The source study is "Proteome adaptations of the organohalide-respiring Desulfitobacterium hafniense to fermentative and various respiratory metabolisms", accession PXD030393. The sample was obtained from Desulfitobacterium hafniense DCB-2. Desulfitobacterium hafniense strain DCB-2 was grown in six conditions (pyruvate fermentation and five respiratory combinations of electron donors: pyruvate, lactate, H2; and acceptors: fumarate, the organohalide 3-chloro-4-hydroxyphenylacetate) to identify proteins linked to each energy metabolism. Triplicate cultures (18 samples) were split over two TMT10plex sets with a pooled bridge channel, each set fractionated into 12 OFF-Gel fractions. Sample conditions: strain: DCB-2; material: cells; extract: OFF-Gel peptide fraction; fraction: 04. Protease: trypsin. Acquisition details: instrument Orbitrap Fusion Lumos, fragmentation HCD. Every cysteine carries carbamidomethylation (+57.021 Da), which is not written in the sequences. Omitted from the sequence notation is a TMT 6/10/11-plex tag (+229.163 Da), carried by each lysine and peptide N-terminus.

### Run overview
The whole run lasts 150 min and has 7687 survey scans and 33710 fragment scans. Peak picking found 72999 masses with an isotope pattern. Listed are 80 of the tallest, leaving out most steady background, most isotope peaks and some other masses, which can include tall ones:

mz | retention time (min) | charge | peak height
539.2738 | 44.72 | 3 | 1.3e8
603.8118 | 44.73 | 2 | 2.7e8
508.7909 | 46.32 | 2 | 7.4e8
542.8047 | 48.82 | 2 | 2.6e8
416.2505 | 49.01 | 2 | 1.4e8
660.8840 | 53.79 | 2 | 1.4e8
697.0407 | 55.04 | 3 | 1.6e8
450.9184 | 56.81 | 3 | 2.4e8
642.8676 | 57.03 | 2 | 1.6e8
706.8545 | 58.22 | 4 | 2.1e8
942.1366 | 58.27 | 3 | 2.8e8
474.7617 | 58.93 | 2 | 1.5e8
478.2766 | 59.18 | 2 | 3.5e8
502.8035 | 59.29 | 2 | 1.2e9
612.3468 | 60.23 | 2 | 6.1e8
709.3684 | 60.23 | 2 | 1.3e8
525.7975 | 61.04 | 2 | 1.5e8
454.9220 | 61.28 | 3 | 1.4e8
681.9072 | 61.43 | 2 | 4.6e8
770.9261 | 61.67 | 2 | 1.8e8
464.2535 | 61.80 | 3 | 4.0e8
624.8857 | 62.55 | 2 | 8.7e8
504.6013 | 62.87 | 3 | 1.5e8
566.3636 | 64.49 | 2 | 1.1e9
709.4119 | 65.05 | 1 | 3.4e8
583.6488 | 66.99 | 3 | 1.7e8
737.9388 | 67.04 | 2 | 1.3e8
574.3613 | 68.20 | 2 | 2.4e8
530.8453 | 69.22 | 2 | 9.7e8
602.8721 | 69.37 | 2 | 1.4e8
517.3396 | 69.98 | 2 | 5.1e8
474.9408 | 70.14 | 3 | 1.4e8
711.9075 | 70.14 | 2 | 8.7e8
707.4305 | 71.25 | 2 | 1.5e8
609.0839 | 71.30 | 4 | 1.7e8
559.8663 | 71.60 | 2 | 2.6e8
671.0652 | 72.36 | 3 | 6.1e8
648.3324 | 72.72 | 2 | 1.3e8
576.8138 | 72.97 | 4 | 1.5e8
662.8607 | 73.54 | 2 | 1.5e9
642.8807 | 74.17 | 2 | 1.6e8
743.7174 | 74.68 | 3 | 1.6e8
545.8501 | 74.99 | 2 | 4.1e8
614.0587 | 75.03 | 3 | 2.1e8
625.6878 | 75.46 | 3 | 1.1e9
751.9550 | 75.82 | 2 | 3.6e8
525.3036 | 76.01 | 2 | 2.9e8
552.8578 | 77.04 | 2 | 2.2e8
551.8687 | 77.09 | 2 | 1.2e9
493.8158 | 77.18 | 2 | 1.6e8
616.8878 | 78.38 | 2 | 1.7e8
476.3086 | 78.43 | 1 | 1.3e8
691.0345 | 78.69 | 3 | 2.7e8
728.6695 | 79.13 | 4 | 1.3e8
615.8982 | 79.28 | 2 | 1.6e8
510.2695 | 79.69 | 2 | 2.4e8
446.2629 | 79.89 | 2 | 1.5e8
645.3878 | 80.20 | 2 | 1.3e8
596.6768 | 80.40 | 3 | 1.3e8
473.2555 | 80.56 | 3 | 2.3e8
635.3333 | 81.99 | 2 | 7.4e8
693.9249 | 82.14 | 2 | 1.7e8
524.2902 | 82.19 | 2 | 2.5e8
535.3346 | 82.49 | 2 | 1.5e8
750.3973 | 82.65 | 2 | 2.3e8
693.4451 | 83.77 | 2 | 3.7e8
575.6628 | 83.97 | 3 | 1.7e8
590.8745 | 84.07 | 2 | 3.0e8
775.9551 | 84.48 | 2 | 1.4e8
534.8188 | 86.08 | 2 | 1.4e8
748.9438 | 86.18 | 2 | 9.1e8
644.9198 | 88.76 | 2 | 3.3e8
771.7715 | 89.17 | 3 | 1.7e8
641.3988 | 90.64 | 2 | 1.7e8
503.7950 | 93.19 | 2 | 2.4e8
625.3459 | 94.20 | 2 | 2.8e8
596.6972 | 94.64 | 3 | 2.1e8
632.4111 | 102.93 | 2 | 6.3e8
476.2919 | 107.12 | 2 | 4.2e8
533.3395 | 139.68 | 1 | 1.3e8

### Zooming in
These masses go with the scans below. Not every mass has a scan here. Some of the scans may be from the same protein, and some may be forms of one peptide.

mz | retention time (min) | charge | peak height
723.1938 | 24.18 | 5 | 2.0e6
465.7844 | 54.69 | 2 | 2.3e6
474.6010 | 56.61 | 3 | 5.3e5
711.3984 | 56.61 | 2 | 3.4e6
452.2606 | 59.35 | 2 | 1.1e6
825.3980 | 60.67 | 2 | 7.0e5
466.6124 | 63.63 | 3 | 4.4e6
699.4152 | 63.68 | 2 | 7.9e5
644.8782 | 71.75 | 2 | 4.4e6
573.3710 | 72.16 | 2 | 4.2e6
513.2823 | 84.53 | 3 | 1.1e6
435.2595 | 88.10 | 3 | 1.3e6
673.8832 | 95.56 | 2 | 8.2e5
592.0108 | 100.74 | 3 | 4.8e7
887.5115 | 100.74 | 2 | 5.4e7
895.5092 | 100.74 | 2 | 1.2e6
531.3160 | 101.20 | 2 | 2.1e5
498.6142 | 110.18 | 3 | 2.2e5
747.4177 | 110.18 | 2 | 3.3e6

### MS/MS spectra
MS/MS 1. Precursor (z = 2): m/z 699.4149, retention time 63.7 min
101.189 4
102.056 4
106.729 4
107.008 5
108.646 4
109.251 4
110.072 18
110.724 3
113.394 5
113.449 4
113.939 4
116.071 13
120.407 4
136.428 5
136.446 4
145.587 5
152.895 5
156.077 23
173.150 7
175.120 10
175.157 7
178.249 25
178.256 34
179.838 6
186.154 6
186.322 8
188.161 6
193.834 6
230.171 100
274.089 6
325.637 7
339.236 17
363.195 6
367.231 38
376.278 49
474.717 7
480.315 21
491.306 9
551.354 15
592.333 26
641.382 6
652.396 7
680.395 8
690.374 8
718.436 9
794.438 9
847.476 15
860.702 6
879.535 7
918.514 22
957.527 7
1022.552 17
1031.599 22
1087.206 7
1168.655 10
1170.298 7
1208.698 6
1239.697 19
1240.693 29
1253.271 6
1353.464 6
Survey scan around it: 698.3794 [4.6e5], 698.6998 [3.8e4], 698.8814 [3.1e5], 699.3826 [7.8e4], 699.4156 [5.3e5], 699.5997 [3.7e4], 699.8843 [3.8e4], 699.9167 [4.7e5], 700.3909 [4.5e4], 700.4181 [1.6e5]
Best match: HLAENLDK
Confidence: 0.99
From: Tryptophan--tRNA ligase (Dhaf_3426, B8FPL2)
Interpreted peaks: 102.056 (immonium E), 110.072 (immonium H), 230.171 (whole tag), 339.236 (a1), 367.231 (b1), 376.278 (y1), 480.315 (b2), 491.306 (y2), 551.354 (b3), 680.395 (b4), 718.436 (y4), 794.438 (b5), 847.476 (y5), 918.514 (y6), 1022.552 (b7), 1031.599 (y7)

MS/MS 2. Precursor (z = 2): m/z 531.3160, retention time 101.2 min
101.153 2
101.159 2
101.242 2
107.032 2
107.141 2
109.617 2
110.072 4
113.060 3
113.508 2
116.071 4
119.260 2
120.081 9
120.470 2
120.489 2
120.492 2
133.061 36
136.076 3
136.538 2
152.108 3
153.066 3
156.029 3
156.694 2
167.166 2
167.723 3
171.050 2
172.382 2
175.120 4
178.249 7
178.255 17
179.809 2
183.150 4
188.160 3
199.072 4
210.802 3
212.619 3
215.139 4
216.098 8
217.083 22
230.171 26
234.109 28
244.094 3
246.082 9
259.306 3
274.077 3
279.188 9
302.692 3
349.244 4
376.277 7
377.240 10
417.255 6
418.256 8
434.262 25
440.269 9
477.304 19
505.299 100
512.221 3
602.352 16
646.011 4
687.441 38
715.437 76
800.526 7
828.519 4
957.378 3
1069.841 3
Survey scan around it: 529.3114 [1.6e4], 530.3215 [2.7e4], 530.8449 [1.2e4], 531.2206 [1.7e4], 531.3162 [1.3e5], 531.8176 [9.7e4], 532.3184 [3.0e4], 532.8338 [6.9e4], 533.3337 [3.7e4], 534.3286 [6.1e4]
Best match: FGAPLITN
Confidence: 0.99
From: Chaperonin GroEL (groEL, B8FNT7)
Interpreted peaks: 120.081 (immonium F), 133.061 (y1), 215.139 (int IT), 216.098 (y2-H2O), 217.083 (y2-NH3), 230.171 (whole tag), 234.109 (y2), 349.244 (a1), 377.240 (b1), 434.262 (b2), 477.304 (a3), 505.299 (b3), 602.352 (b4), 687.441 (a5), 715.437 (b5), 800.526 (a6), 828.519 (b6)

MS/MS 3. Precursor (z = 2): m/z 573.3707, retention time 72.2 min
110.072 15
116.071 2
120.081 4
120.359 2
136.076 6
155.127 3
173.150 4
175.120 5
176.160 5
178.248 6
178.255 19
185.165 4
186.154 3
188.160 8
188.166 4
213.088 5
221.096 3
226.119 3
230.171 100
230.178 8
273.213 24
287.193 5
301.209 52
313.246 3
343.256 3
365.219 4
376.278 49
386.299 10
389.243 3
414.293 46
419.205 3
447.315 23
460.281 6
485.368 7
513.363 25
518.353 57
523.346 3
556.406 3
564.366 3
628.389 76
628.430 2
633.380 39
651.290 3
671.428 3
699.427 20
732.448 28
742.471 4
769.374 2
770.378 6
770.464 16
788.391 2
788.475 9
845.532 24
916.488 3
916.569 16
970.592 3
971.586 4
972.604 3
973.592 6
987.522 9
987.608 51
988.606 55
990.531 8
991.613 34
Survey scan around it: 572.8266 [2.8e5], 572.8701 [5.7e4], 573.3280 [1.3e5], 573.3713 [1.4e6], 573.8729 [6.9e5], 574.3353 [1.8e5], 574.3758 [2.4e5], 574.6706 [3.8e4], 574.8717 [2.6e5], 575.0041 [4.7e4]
Best match: ALVDAAK
Confidence: 0.99
From: Chaperonin GroEL (groEL, B8FNT7)
Interpreted peaks: 230.171 (whole tag), 273.213 (a1), 301.209 (b1), 376.278 (y1), 386.299 (a2), 414.293 (b2), 447.315 (y2), 485.368 (a3), 513.363 (b3), 518.353 (y3), 564.366 (p-H2O++), 628.389 (b4), 633.380 (y4), 671.428 (a5), 699.427 (b5), 732.448 (y5), 742.471 (a6), 770.464 (b6), 845.532 (y6)

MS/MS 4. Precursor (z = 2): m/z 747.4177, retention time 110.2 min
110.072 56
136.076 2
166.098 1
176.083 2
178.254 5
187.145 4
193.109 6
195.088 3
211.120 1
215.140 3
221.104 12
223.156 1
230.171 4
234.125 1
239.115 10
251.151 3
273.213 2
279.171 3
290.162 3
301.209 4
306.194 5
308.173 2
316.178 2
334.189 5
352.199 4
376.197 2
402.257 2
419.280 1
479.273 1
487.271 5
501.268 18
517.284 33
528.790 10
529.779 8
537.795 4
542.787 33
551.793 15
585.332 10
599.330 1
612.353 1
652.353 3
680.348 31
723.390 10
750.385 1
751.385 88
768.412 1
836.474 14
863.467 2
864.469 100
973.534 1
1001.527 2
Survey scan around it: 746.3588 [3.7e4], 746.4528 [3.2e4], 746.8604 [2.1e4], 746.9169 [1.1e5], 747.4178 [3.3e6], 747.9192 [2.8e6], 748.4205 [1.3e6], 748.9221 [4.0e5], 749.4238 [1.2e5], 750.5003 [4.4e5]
Best match: ATDYALHTILF
Confidence: 0.99
From: Transcriptional regulator, BadM/Rrf2 family (Dhaf_0818, B8FWZ5)
Interpreted peaks: 110.072 (immonium H), 136.076 (immonium Y), 187.145 (int TI-CO), 211.120 (int HT-CO), 215.140 (int TI), 221.104 (int HT-H2O), 223.156 (int LH-CO), 230.171 (whole tag), 239.115 (int HT), 251.151 (int LH), 273.213 (a1), 279.171 (y2), 301.209 (b1), 334.189 (int LHT-H2O), 352.199 (int LHT), 402.257 (b2), 501.268 (b7++), 517.284 (b3), 542.787 (b8-H2O++), 551.793 (b8++), 599.330 (b9-H2O++), 612.353 (y5-H2O), 652.353 (a4), 680.348 (b4), 723.390 (a5), 751.385 (b5), 836.474 (a6), 864.469 (b6), 973.534 (a7), 1001.527 (b7)

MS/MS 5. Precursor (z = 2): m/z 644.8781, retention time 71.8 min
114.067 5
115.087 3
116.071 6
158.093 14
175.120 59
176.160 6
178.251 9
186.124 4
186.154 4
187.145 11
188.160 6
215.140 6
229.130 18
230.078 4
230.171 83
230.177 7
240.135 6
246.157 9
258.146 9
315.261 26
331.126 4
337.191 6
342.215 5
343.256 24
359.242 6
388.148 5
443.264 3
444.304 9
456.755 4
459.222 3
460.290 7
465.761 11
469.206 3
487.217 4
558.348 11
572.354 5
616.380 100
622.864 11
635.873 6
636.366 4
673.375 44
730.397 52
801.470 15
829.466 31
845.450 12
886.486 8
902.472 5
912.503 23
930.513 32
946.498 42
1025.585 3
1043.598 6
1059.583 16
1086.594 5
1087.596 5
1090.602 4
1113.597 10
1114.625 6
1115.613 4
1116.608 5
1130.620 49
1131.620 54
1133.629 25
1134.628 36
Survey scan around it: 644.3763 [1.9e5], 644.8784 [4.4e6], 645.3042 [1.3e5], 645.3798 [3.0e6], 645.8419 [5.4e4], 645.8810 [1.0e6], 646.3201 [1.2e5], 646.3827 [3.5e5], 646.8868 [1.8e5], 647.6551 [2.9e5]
Best match: ITNDGVTIAR
Confidence: 0.99
From: Chaperonin GroEL (groEL, B8FNT7)
Interpreted peaks: 158.093 (y1-NH3), 175.120 (y1), 187.145 (int TI-CO), 215.140 (int TI), 229.130 (y2-NH3), 230.078 (int ND), 230.171 (whole tag), 240.135 (int GVT-H2O), 246.157 (y2), 258.146 (int GVT), 315.261 (a1), 331.126 (int TND), 342.215 (y3-NH3), 343.256 (b1), 359.242 (y3), 388.148 (int TNDG), 443.264 (y4-NH3), 444.304 (b2), 460.290 (y4), 558.348 (b3), 616.380 (y6), 635.873 (p-H2O++), 636.366 (p-NH3++), 673.375 (b4), 730.397 (b5), 801.470 (a6), 829.466 (b6), 845.450 (y8), 912.503 (b7-H2O), 930.513 (b7), 946.498 (y9), 1025.585 (b8-H2O), 1043.598 (b8), 1114.625 (b9)

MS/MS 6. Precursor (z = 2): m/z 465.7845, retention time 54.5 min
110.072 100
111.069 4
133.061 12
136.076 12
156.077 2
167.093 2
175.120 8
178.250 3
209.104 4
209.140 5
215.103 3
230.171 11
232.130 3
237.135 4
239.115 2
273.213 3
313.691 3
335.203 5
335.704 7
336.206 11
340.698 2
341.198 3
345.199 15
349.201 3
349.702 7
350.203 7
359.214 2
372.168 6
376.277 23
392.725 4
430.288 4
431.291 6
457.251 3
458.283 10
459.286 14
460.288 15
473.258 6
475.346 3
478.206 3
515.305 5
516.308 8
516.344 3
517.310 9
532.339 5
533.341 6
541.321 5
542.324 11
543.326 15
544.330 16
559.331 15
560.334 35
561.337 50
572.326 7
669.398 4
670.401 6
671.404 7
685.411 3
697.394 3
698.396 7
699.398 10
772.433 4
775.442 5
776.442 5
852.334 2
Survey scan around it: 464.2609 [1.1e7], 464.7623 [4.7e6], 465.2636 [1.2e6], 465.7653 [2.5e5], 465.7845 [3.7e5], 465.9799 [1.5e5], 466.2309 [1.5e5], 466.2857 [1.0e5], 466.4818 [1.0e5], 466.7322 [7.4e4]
Best match: GEGVLAR
Confidence: 0.40
From: 4Fe-4S ferredoxin-type domain-containing protein (Dhaf_2396, B8FTJ1), if the peptide is right
Interpreted peaks: 175.120 (y1), 230.171 (whole tag), 313.691 (y6-H2O++), 473.258 (b3), 544.330 (a4), 572.326 (b4), 685.411 (b5)

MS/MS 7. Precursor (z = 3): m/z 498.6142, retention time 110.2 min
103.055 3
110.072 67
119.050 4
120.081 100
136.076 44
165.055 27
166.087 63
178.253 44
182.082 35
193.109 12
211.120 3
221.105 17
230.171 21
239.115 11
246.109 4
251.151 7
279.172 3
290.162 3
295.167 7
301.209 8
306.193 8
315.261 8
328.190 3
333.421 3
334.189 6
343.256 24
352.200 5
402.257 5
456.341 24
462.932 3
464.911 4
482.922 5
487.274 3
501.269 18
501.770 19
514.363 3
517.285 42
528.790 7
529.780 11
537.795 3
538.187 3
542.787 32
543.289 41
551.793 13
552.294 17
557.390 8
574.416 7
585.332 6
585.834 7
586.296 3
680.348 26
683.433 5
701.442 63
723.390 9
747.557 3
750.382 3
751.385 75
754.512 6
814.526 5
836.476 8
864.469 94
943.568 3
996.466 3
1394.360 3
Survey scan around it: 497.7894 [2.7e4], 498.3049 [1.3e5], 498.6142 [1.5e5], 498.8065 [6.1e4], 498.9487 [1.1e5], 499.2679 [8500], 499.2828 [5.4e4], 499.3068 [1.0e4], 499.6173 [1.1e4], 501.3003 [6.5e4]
The same neutral mass as scan 4, in a different charge state and at about the same time. Shared peaks include that scan's b2, b3, b4, b5, b6, b7++, b8++ and y2.
Best match: ATDYALHTILF
Confidence: 0.99
From: Transcriptional regulator, BadM/Rrf2 family (Dhaf_0818, B8FWZ5)
Interpreted peaks: 110.072 (immonium H), 120.081 (immonium F), 136.076 (immonium Y), 166.087 (y1), 211.120 (int HT-CO), 221.105 (int HT-H2O), 230.171 (whole tag), 239.115 (int HT), 251.151 (int LH), 279.172 (y2), 301.209 (b1), 334.189 (int LHT-H2O), 352.200 (int LHT), 402.257 (b2), 501.269 (b7++), 501.770 (b7++ iso1), 517.285 (b3), 542.787 (b8-H2O++), 543.289 (b8-H2O++ iso1), 551.793 (b8++), 552.294 (b8++ iso1), 680.348 (b4), 723.390 (a5), 751.385 (b5), 836.476 (a6), 864.469 (b6)

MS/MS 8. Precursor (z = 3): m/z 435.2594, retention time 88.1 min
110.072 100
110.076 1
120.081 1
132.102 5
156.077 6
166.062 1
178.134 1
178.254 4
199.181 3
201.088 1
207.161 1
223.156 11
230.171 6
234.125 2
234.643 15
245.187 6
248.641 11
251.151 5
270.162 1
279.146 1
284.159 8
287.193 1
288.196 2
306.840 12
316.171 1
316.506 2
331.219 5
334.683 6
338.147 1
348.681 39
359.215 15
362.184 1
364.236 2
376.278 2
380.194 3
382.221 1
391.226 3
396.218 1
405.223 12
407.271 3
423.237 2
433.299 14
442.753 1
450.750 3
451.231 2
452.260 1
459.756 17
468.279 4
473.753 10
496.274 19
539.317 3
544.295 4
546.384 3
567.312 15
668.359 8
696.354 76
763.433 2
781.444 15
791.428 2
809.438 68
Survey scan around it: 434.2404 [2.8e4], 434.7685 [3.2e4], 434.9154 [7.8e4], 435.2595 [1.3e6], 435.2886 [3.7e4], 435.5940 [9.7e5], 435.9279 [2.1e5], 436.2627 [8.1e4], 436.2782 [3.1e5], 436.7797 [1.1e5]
Best match: EHAELHLLL
Confidence: 0.99
From: Tryptophan--tRNA ligase (Dhaf_3426, B8FPL2)
Interpreted peaks: 110.072 (immonium H), 132.102 (y1), 201.088 (int AE), 223.156 (int LH-CO), 230.171 (whole tag), 245.187 (y2), 248.641 (b2++), 251.151 (int LH), 284.159 (b3++), 331.219 (a1), 338.147 (int HAE), 348.681 (b4++), 359.215 (b1), 362.184 (int ELH-H2O), 364.236 (int LHL), 380.194 (int ELH), 396.218 (b5-H2O++), 405.223 (b5++), 451.231 (int HAEL), 468.279 (a2), 473.753 (b6++), 496.274 (b2), 539.317 (a3), 567.312 (b3), 668.359 (a4), 696.354 (b4), 781.444 (a5), 791.428 (b5-H2O), 809.438 (b5)

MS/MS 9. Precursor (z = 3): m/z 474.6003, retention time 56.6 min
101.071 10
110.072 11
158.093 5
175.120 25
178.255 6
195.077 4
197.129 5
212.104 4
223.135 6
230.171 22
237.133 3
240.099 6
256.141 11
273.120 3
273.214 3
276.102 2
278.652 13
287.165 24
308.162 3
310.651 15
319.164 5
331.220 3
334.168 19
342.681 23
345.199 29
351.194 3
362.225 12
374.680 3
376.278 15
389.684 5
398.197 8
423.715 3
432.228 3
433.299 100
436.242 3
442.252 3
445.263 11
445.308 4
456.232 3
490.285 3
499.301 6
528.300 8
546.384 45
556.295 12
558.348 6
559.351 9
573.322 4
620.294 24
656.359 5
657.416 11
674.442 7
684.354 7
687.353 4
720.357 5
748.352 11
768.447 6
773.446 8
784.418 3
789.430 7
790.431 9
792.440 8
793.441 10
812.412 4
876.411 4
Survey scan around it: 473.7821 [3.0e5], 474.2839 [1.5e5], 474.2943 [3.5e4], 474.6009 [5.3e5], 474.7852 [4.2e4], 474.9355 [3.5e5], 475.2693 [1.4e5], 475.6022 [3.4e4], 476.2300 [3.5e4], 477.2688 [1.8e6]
Best match: DQM[+15.9949]QQLGK
Confidence: 0.99
From: Tryptophan--tRNA ligase (Dhaf_3426, B8FPL2)
Interpreted peaks: 101.071 (immonium Q), 230.171 (whole tag), 345.199 (b1), 376.278 (y1), 433.299 (y2), 445.263 (a2), 456.232 (b2-NH3), 546.384 (y3), 556.295 (b3-CH4SO), 620.294 (b3), 657.416 (y4-NH3), 674.442 (y4), 684.354 (b4-CH4SO), 720.357 (a4), 748.352 (b4), 812.412 (b5-CH4SO), 876.411 (b5)

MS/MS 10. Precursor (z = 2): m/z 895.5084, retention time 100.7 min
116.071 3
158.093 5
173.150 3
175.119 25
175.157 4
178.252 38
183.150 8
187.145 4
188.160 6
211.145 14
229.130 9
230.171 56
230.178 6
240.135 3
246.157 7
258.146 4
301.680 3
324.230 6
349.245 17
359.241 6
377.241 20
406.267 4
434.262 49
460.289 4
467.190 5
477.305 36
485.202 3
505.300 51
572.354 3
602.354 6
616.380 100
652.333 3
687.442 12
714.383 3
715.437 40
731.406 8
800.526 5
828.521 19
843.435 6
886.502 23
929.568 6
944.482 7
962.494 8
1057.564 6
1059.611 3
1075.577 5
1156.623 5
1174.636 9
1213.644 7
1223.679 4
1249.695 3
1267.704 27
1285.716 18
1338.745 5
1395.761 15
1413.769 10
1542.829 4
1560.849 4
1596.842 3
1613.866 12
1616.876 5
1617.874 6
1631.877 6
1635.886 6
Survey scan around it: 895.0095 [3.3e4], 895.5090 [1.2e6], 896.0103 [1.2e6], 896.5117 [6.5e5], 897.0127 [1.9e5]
Best match: not identified

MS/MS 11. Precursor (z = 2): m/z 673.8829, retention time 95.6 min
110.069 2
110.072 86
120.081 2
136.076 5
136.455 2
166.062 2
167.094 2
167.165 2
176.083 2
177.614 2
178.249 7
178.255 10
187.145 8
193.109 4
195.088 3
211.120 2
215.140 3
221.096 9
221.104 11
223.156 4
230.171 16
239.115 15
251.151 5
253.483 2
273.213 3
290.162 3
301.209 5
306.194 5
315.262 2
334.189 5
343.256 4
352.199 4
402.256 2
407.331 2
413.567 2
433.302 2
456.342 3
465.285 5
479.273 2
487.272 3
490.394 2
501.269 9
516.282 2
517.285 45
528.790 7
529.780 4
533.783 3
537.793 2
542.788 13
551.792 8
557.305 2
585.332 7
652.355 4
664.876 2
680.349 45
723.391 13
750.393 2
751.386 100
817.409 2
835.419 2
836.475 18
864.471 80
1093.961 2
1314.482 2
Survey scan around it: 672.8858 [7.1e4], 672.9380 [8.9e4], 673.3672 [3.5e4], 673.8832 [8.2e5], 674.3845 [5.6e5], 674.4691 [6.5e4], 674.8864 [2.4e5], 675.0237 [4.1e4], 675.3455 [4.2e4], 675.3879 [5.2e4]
Against scan 7, this peptide measures about 147.07 Da lighter. The peaks in common include scan 7's b1, b2, b3, b4, b5, b6, b7++ and b8++.
Best match: ATDYALHTIL
Confidence: 0.99
From: Transcriptional regulator, BadM/Rrf2 family (Dhaf_0818, B8FWZ5)
Interpreted peaks: 110.072 (immonium H), 136.076 (immonium Y), 187.145 (int TI-CO), 211.120 (int HT-CO), 215.140 (int TI), 221.104 (int HT-H2O), 223.156 (int LH-CO), 230.171 (whole tag), 239.115 (int HT), 251.151 (int LH), 273.213 (a1), 301.209 (b1), 334.189 (int LHT-H2O), 352.199 (int LHT), 402.256 (b2), 465.285 (y4-H2O), 501.269 (b7++), 517.285 (b3), 542.788 (b8-H2O++), 551.792 (b8++), 652.355 (a4), 664.876 (p-H2O++), 680.349 (b4), 723.391 (a5), 751.386 (b5), 836.475 (a6), 864.471 (b6)

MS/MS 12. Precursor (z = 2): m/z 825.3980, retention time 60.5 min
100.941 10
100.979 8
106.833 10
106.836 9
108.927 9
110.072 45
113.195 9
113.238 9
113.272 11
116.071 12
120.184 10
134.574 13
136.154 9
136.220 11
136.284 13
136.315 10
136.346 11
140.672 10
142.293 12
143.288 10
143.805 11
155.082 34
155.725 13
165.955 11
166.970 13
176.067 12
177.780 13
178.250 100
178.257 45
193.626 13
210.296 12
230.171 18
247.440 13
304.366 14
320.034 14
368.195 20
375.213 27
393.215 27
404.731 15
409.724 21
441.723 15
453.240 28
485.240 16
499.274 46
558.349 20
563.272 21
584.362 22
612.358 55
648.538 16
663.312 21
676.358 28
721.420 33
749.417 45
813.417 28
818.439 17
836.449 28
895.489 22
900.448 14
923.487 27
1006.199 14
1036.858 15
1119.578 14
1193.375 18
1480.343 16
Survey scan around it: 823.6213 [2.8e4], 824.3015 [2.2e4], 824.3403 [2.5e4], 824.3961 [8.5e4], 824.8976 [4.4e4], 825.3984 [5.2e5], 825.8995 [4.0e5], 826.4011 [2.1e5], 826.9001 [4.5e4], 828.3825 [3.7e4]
Best match: EGM[+15.9949]IHSSPGVNGGY
Confidence: 0.40
From: Transcriptional regulator, BadM/Rrf2 family (Dhaf_0818, B8FWZ5), if the peptide is right
Interpreted peaks: 110.072 (immonium H), 230.171 (whole tag), 485.240 (b7-H2O++), 499.274 (b3-CH4SO), 563.272 (b3), 612.358 (b4-CH4SO), 663.312 (y7), 676.358 (b4), 749.417 (b5-CH4SO), 813.417 (b5), 836.449 (b6-CH4SO), 900.448 (b6), 923.487 (b7-CH4SO)

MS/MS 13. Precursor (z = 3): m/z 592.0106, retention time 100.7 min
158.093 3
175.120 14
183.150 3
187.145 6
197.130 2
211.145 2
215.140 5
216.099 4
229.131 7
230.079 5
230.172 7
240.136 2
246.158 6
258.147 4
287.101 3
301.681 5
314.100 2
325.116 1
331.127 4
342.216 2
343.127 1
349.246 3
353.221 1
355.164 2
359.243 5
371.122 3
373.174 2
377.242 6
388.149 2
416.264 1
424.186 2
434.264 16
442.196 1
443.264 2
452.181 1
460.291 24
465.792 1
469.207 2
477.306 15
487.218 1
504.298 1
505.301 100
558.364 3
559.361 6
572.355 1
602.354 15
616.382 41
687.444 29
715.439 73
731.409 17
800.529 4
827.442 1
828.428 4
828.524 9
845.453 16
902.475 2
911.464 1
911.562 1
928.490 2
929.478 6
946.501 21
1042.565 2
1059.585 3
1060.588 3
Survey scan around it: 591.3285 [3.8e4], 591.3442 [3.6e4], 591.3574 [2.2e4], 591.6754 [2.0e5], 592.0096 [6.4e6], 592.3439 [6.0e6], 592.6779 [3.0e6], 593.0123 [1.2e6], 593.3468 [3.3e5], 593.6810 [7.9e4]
Compared with scan 5, the neutral mass is about 485.27 Da heavier. The peaks in common include that scan's y1, y2, y3, y4, y6, y8 and y9. Shifted by that mass: that scan's b1 to 828.524 (b6 here).
Best match: FGAPLITNDGVTIAR
Confidence: 0.99
From: Chaperonin GroEL (groEL, B8FNT7)
Interpreted peaks: 158.093 (y1-NH3), 175.120 (y1), 183.150 (int PL-CO), 187.145 (int IT-CO), 197.130 (int IT-H2O), 211.145 (int PL), 215.140 (int IT), 216.099 (int TN), 229.131 (y2-NH3), 230.079 (int ND), 230.172 (whole tag), 240.136 (int GVT-H2O), 246.158 (y2), 258.147 (int GVT), 287.101 (int NDG), 331.127 (int TND), 342.216 (y3-NH3), 349.246 (a1), 359.243 (y3), 373.174 (int DGVT), 377.242 (b1), 388.149 (int TNDG), 434.264 (b2), 443.264 (y4-NH3), 460.291 (y4), 477.306 (a3), 505.301 (b3), 559.361 (y5), 602.354 (b4), 616.382 (y6), 687.444 (a5), 715.439 (b5), 731.409 (y7), 800.529 (a6), 827.442 (y8-H2O), 828.428 (y8-NH3), 828.524 (b6), 845.453 (y8), 911.562 (b7-H2O), 928.490 (y9-H2O), 929.478 (y9-NH3), 946.501 (y9), 1042.565 (y10-NH3), 1059.585 (y10), 1060.588 (y10 iso1)

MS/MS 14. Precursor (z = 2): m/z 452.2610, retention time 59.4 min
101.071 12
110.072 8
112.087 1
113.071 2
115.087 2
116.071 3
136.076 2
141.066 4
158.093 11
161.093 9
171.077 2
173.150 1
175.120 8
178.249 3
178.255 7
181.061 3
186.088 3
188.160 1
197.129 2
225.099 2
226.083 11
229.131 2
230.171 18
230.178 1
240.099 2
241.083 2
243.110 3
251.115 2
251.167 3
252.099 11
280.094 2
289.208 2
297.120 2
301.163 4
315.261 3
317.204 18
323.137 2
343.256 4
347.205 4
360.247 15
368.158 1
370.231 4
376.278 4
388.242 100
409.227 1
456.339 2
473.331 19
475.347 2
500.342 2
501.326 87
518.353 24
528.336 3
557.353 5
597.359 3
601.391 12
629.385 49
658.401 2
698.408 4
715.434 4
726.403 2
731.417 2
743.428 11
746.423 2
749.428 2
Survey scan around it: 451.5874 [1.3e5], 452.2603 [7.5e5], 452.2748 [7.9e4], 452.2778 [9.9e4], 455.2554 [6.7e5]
Best match: SALQNAA
Confidence: 0.85
From: Chaperonin GroEL (groEL, B8FNT7)
Interpreted peaks: 101.071 (immonium Q), 158.093 (int NA-CO), 161.093 (y2), 186.088 (int NA), 230.171 (whole tag), 243.110 (int QN), 289.208 (a1), 317.204 (b1), 360.247 (a2), 370.231 (b2-H2O), 388.242 (b2), 473.331 (a3), 501.326 (b3), 601.391 (a4), 629.385 (b4), 715.434 (a5), 726.403 (b5-NH3), 743.428 (b5)

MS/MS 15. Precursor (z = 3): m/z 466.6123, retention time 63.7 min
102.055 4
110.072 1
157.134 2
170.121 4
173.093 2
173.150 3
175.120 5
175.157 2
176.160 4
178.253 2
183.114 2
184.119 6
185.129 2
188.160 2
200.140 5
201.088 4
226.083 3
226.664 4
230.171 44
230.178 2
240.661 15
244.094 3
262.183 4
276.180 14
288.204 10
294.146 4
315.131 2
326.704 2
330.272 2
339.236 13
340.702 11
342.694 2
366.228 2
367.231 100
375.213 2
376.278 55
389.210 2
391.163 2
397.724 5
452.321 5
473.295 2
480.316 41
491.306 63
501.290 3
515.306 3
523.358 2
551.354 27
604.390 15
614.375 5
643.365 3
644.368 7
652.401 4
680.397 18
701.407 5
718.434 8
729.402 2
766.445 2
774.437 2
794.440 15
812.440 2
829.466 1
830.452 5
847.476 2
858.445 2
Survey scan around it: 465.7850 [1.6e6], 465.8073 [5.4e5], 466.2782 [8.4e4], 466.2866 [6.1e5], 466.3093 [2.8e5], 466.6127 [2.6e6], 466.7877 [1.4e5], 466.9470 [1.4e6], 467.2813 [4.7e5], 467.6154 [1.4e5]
Same neutral mass as scan 1, at another charge and at about the same time. The peaks in common include scan 1's b2, b3, b4, b5, y1, y2, y4 and y5.
Best match: HLAENLDK
Confidence: 0.99
From: Tryptophan--tRNA ligase (Dhaf_3426, B8FPL2)
Interpreted peaks: 102.055 (immonium E), 110.072 (immonium H), 157.134 (int LA-CO), 173.093 (int AE-CO), 184.119 (b1++), 185.129 (int LA), 201.088 (int AE), 226.083 (int EN-H2O), 230.171 (whole tag), 240.661 (b2++), 244.094 (int EN), 276.180 (b3++), 315.131 (int AEN), 339.236 (a1), 340.702 (b4++), 367.231 (b1), 376.278 (y1), 389.210 (b5-NH3++), 397.724 (b5++), 452.321 (a2), 473.295 (y2-H2O), 480.316 (b2), 491.306 (y2), 523.358 (a3), 551.354 (b3), 604.390 (y3), 652.401 (a4), 680.397 (b4), 701.407 (y4-NH3), 718.434 (y4), 766.445 (a5), 794.440 (b5), 829.466 (y5-H2O), 830.452 (y5-NH3), 847.476 (y5)

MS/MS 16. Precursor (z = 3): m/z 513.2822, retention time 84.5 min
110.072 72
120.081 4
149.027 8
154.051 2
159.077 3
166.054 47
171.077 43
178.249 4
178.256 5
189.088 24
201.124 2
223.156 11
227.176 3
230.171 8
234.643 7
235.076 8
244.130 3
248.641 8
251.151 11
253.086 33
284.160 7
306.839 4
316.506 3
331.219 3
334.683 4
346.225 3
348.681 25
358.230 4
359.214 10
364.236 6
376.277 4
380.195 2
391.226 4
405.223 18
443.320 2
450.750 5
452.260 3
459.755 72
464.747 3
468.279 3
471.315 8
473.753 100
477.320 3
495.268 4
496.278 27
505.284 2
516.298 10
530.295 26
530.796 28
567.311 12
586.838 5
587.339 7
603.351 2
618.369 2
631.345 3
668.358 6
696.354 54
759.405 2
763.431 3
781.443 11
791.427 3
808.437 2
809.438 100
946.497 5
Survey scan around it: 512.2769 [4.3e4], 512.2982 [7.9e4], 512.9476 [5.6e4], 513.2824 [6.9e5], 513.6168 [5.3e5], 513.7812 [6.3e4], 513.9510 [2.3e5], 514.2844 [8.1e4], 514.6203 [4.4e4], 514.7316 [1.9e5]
Against scan 8, this peptide measures about 234.07 Da heavier. Shared peaks include scan 8's b2++, b3, b3++, b4, b4++, b5, b5++ and b6++.
Best match: EHAELHLLLSM[+15.9949]
Confidence: 0.99
From: Tryptophan--tRNA ligase (Dhaf_3426, B8FPL2)
Interpreted peaks: 110.072 (immonium H), 166.054 (y1), 189.088 (y2-CH4SO), 201.124 (int LS), 223.156 (int LH-CO), 227.176 (int LL), 230.171 (whole tag), 235.076 (y2-H2O), 248.641 (b2++), 251.151 (int LH), 253.086 (y2), 284.160 (b3++), 331.219 (a1), 348.681 (b4++), 359.214 (b1), 364.236 (int LHL), 380.195 (int ELH), 405.223 (b5++), 464.747 (b6-H2O++), 468.279 (a2), 473.753 (b6++), 477.320 (int LHLL), 496.278 (b2), 530.295 (b7++), 530.796 (b7++ iso1), 567.311 (b3), 586.838 (b8++), 587.339 (b8++ iso1), 668.358 (a4), 696.354 (b4), 781.443 (a5), 791.427 (b5-H2O), 809.438 (b5), 946.497 (b6)

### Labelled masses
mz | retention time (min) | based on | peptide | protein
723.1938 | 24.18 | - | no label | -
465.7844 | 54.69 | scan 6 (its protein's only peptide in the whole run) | GEGVLAR (only a guess) | 4Fe-4S ferredoxin-type domain-containing protein (B8FTJ1), if the peptide is right (rests on one peptide)
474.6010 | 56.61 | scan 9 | DQM[+15.9949]QQLGK | Tryptophan--tRNA ligase (B8FPL2)
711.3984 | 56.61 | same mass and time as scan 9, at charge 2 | DQM[+15.9949]QQLGK | Tryptophan--tRNA ligase (B8FPL2)
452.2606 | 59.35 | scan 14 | SALQNAA | groEL
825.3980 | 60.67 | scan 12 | EGM[+15.9949]IHSSPGVNGGY (only a guess) | Transcriptional regulator, BadM/Rrf2 family (B8FWZ5), if the peptide is right
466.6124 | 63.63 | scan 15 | HLAENLDK | Tryptophan--tRNA ligase (B8FPL2)
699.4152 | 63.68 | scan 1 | HLAENLDK | Tryptophan--tRNA ligase (B8FPL2)
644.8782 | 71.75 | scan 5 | ITNDGVTIAR | groEL
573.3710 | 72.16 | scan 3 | ALVDAAK | groEL
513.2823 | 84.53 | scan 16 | EHAELHLLLSM[+15.9949] | Tryptophan--tRNA ligase (B8FPL2)
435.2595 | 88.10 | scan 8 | EHAELHLLL | Tryptophan--tRNA ligase (B8FPL2)
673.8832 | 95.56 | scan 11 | ATDYALHTIL | Transcriptional regulator, BadM/Rrf2 family (B8FWZ5)
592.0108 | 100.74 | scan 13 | FGAPLITNDGVTIAR | groEL
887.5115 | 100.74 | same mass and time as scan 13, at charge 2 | FGAPLITNDGVTIAR | groEL
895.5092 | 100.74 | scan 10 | no label | -
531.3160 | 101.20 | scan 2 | FGAPLITN | groEL
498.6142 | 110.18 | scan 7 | ATDYALHTILF | Transcriptional regulator, BadM/Rrf2 family (B8FWZ5)
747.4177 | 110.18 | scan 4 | ATDYALHTILF | Transcriptional regulator, BadM/Rrf2 family (B8FWZ5)

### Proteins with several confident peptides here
- Scans 1, 8, 9, 15 and 16: 4 peptides of Tryptophan--tRNA ligase (Dhaf_3426, B8FPL2). These scans cover residues 86-96, 111-118 and 272-279 of its 326 residues.
- Scans 2, 3, 5, 13 and 14: 5 peptides of Chaperonin GroEL (groEL, B8FNT7). These scans cover residues 43-57, 416-422 and 499-505 of its 544 residues.
- Scans 4, 7 and 11: 2 peptides of Transcriptional regulator, BadM/Rrf2 family (Dhaf_0818, B8FWZ5). These scans cover residues 6-16 of its 126 residues. Scan 12 may belong here too.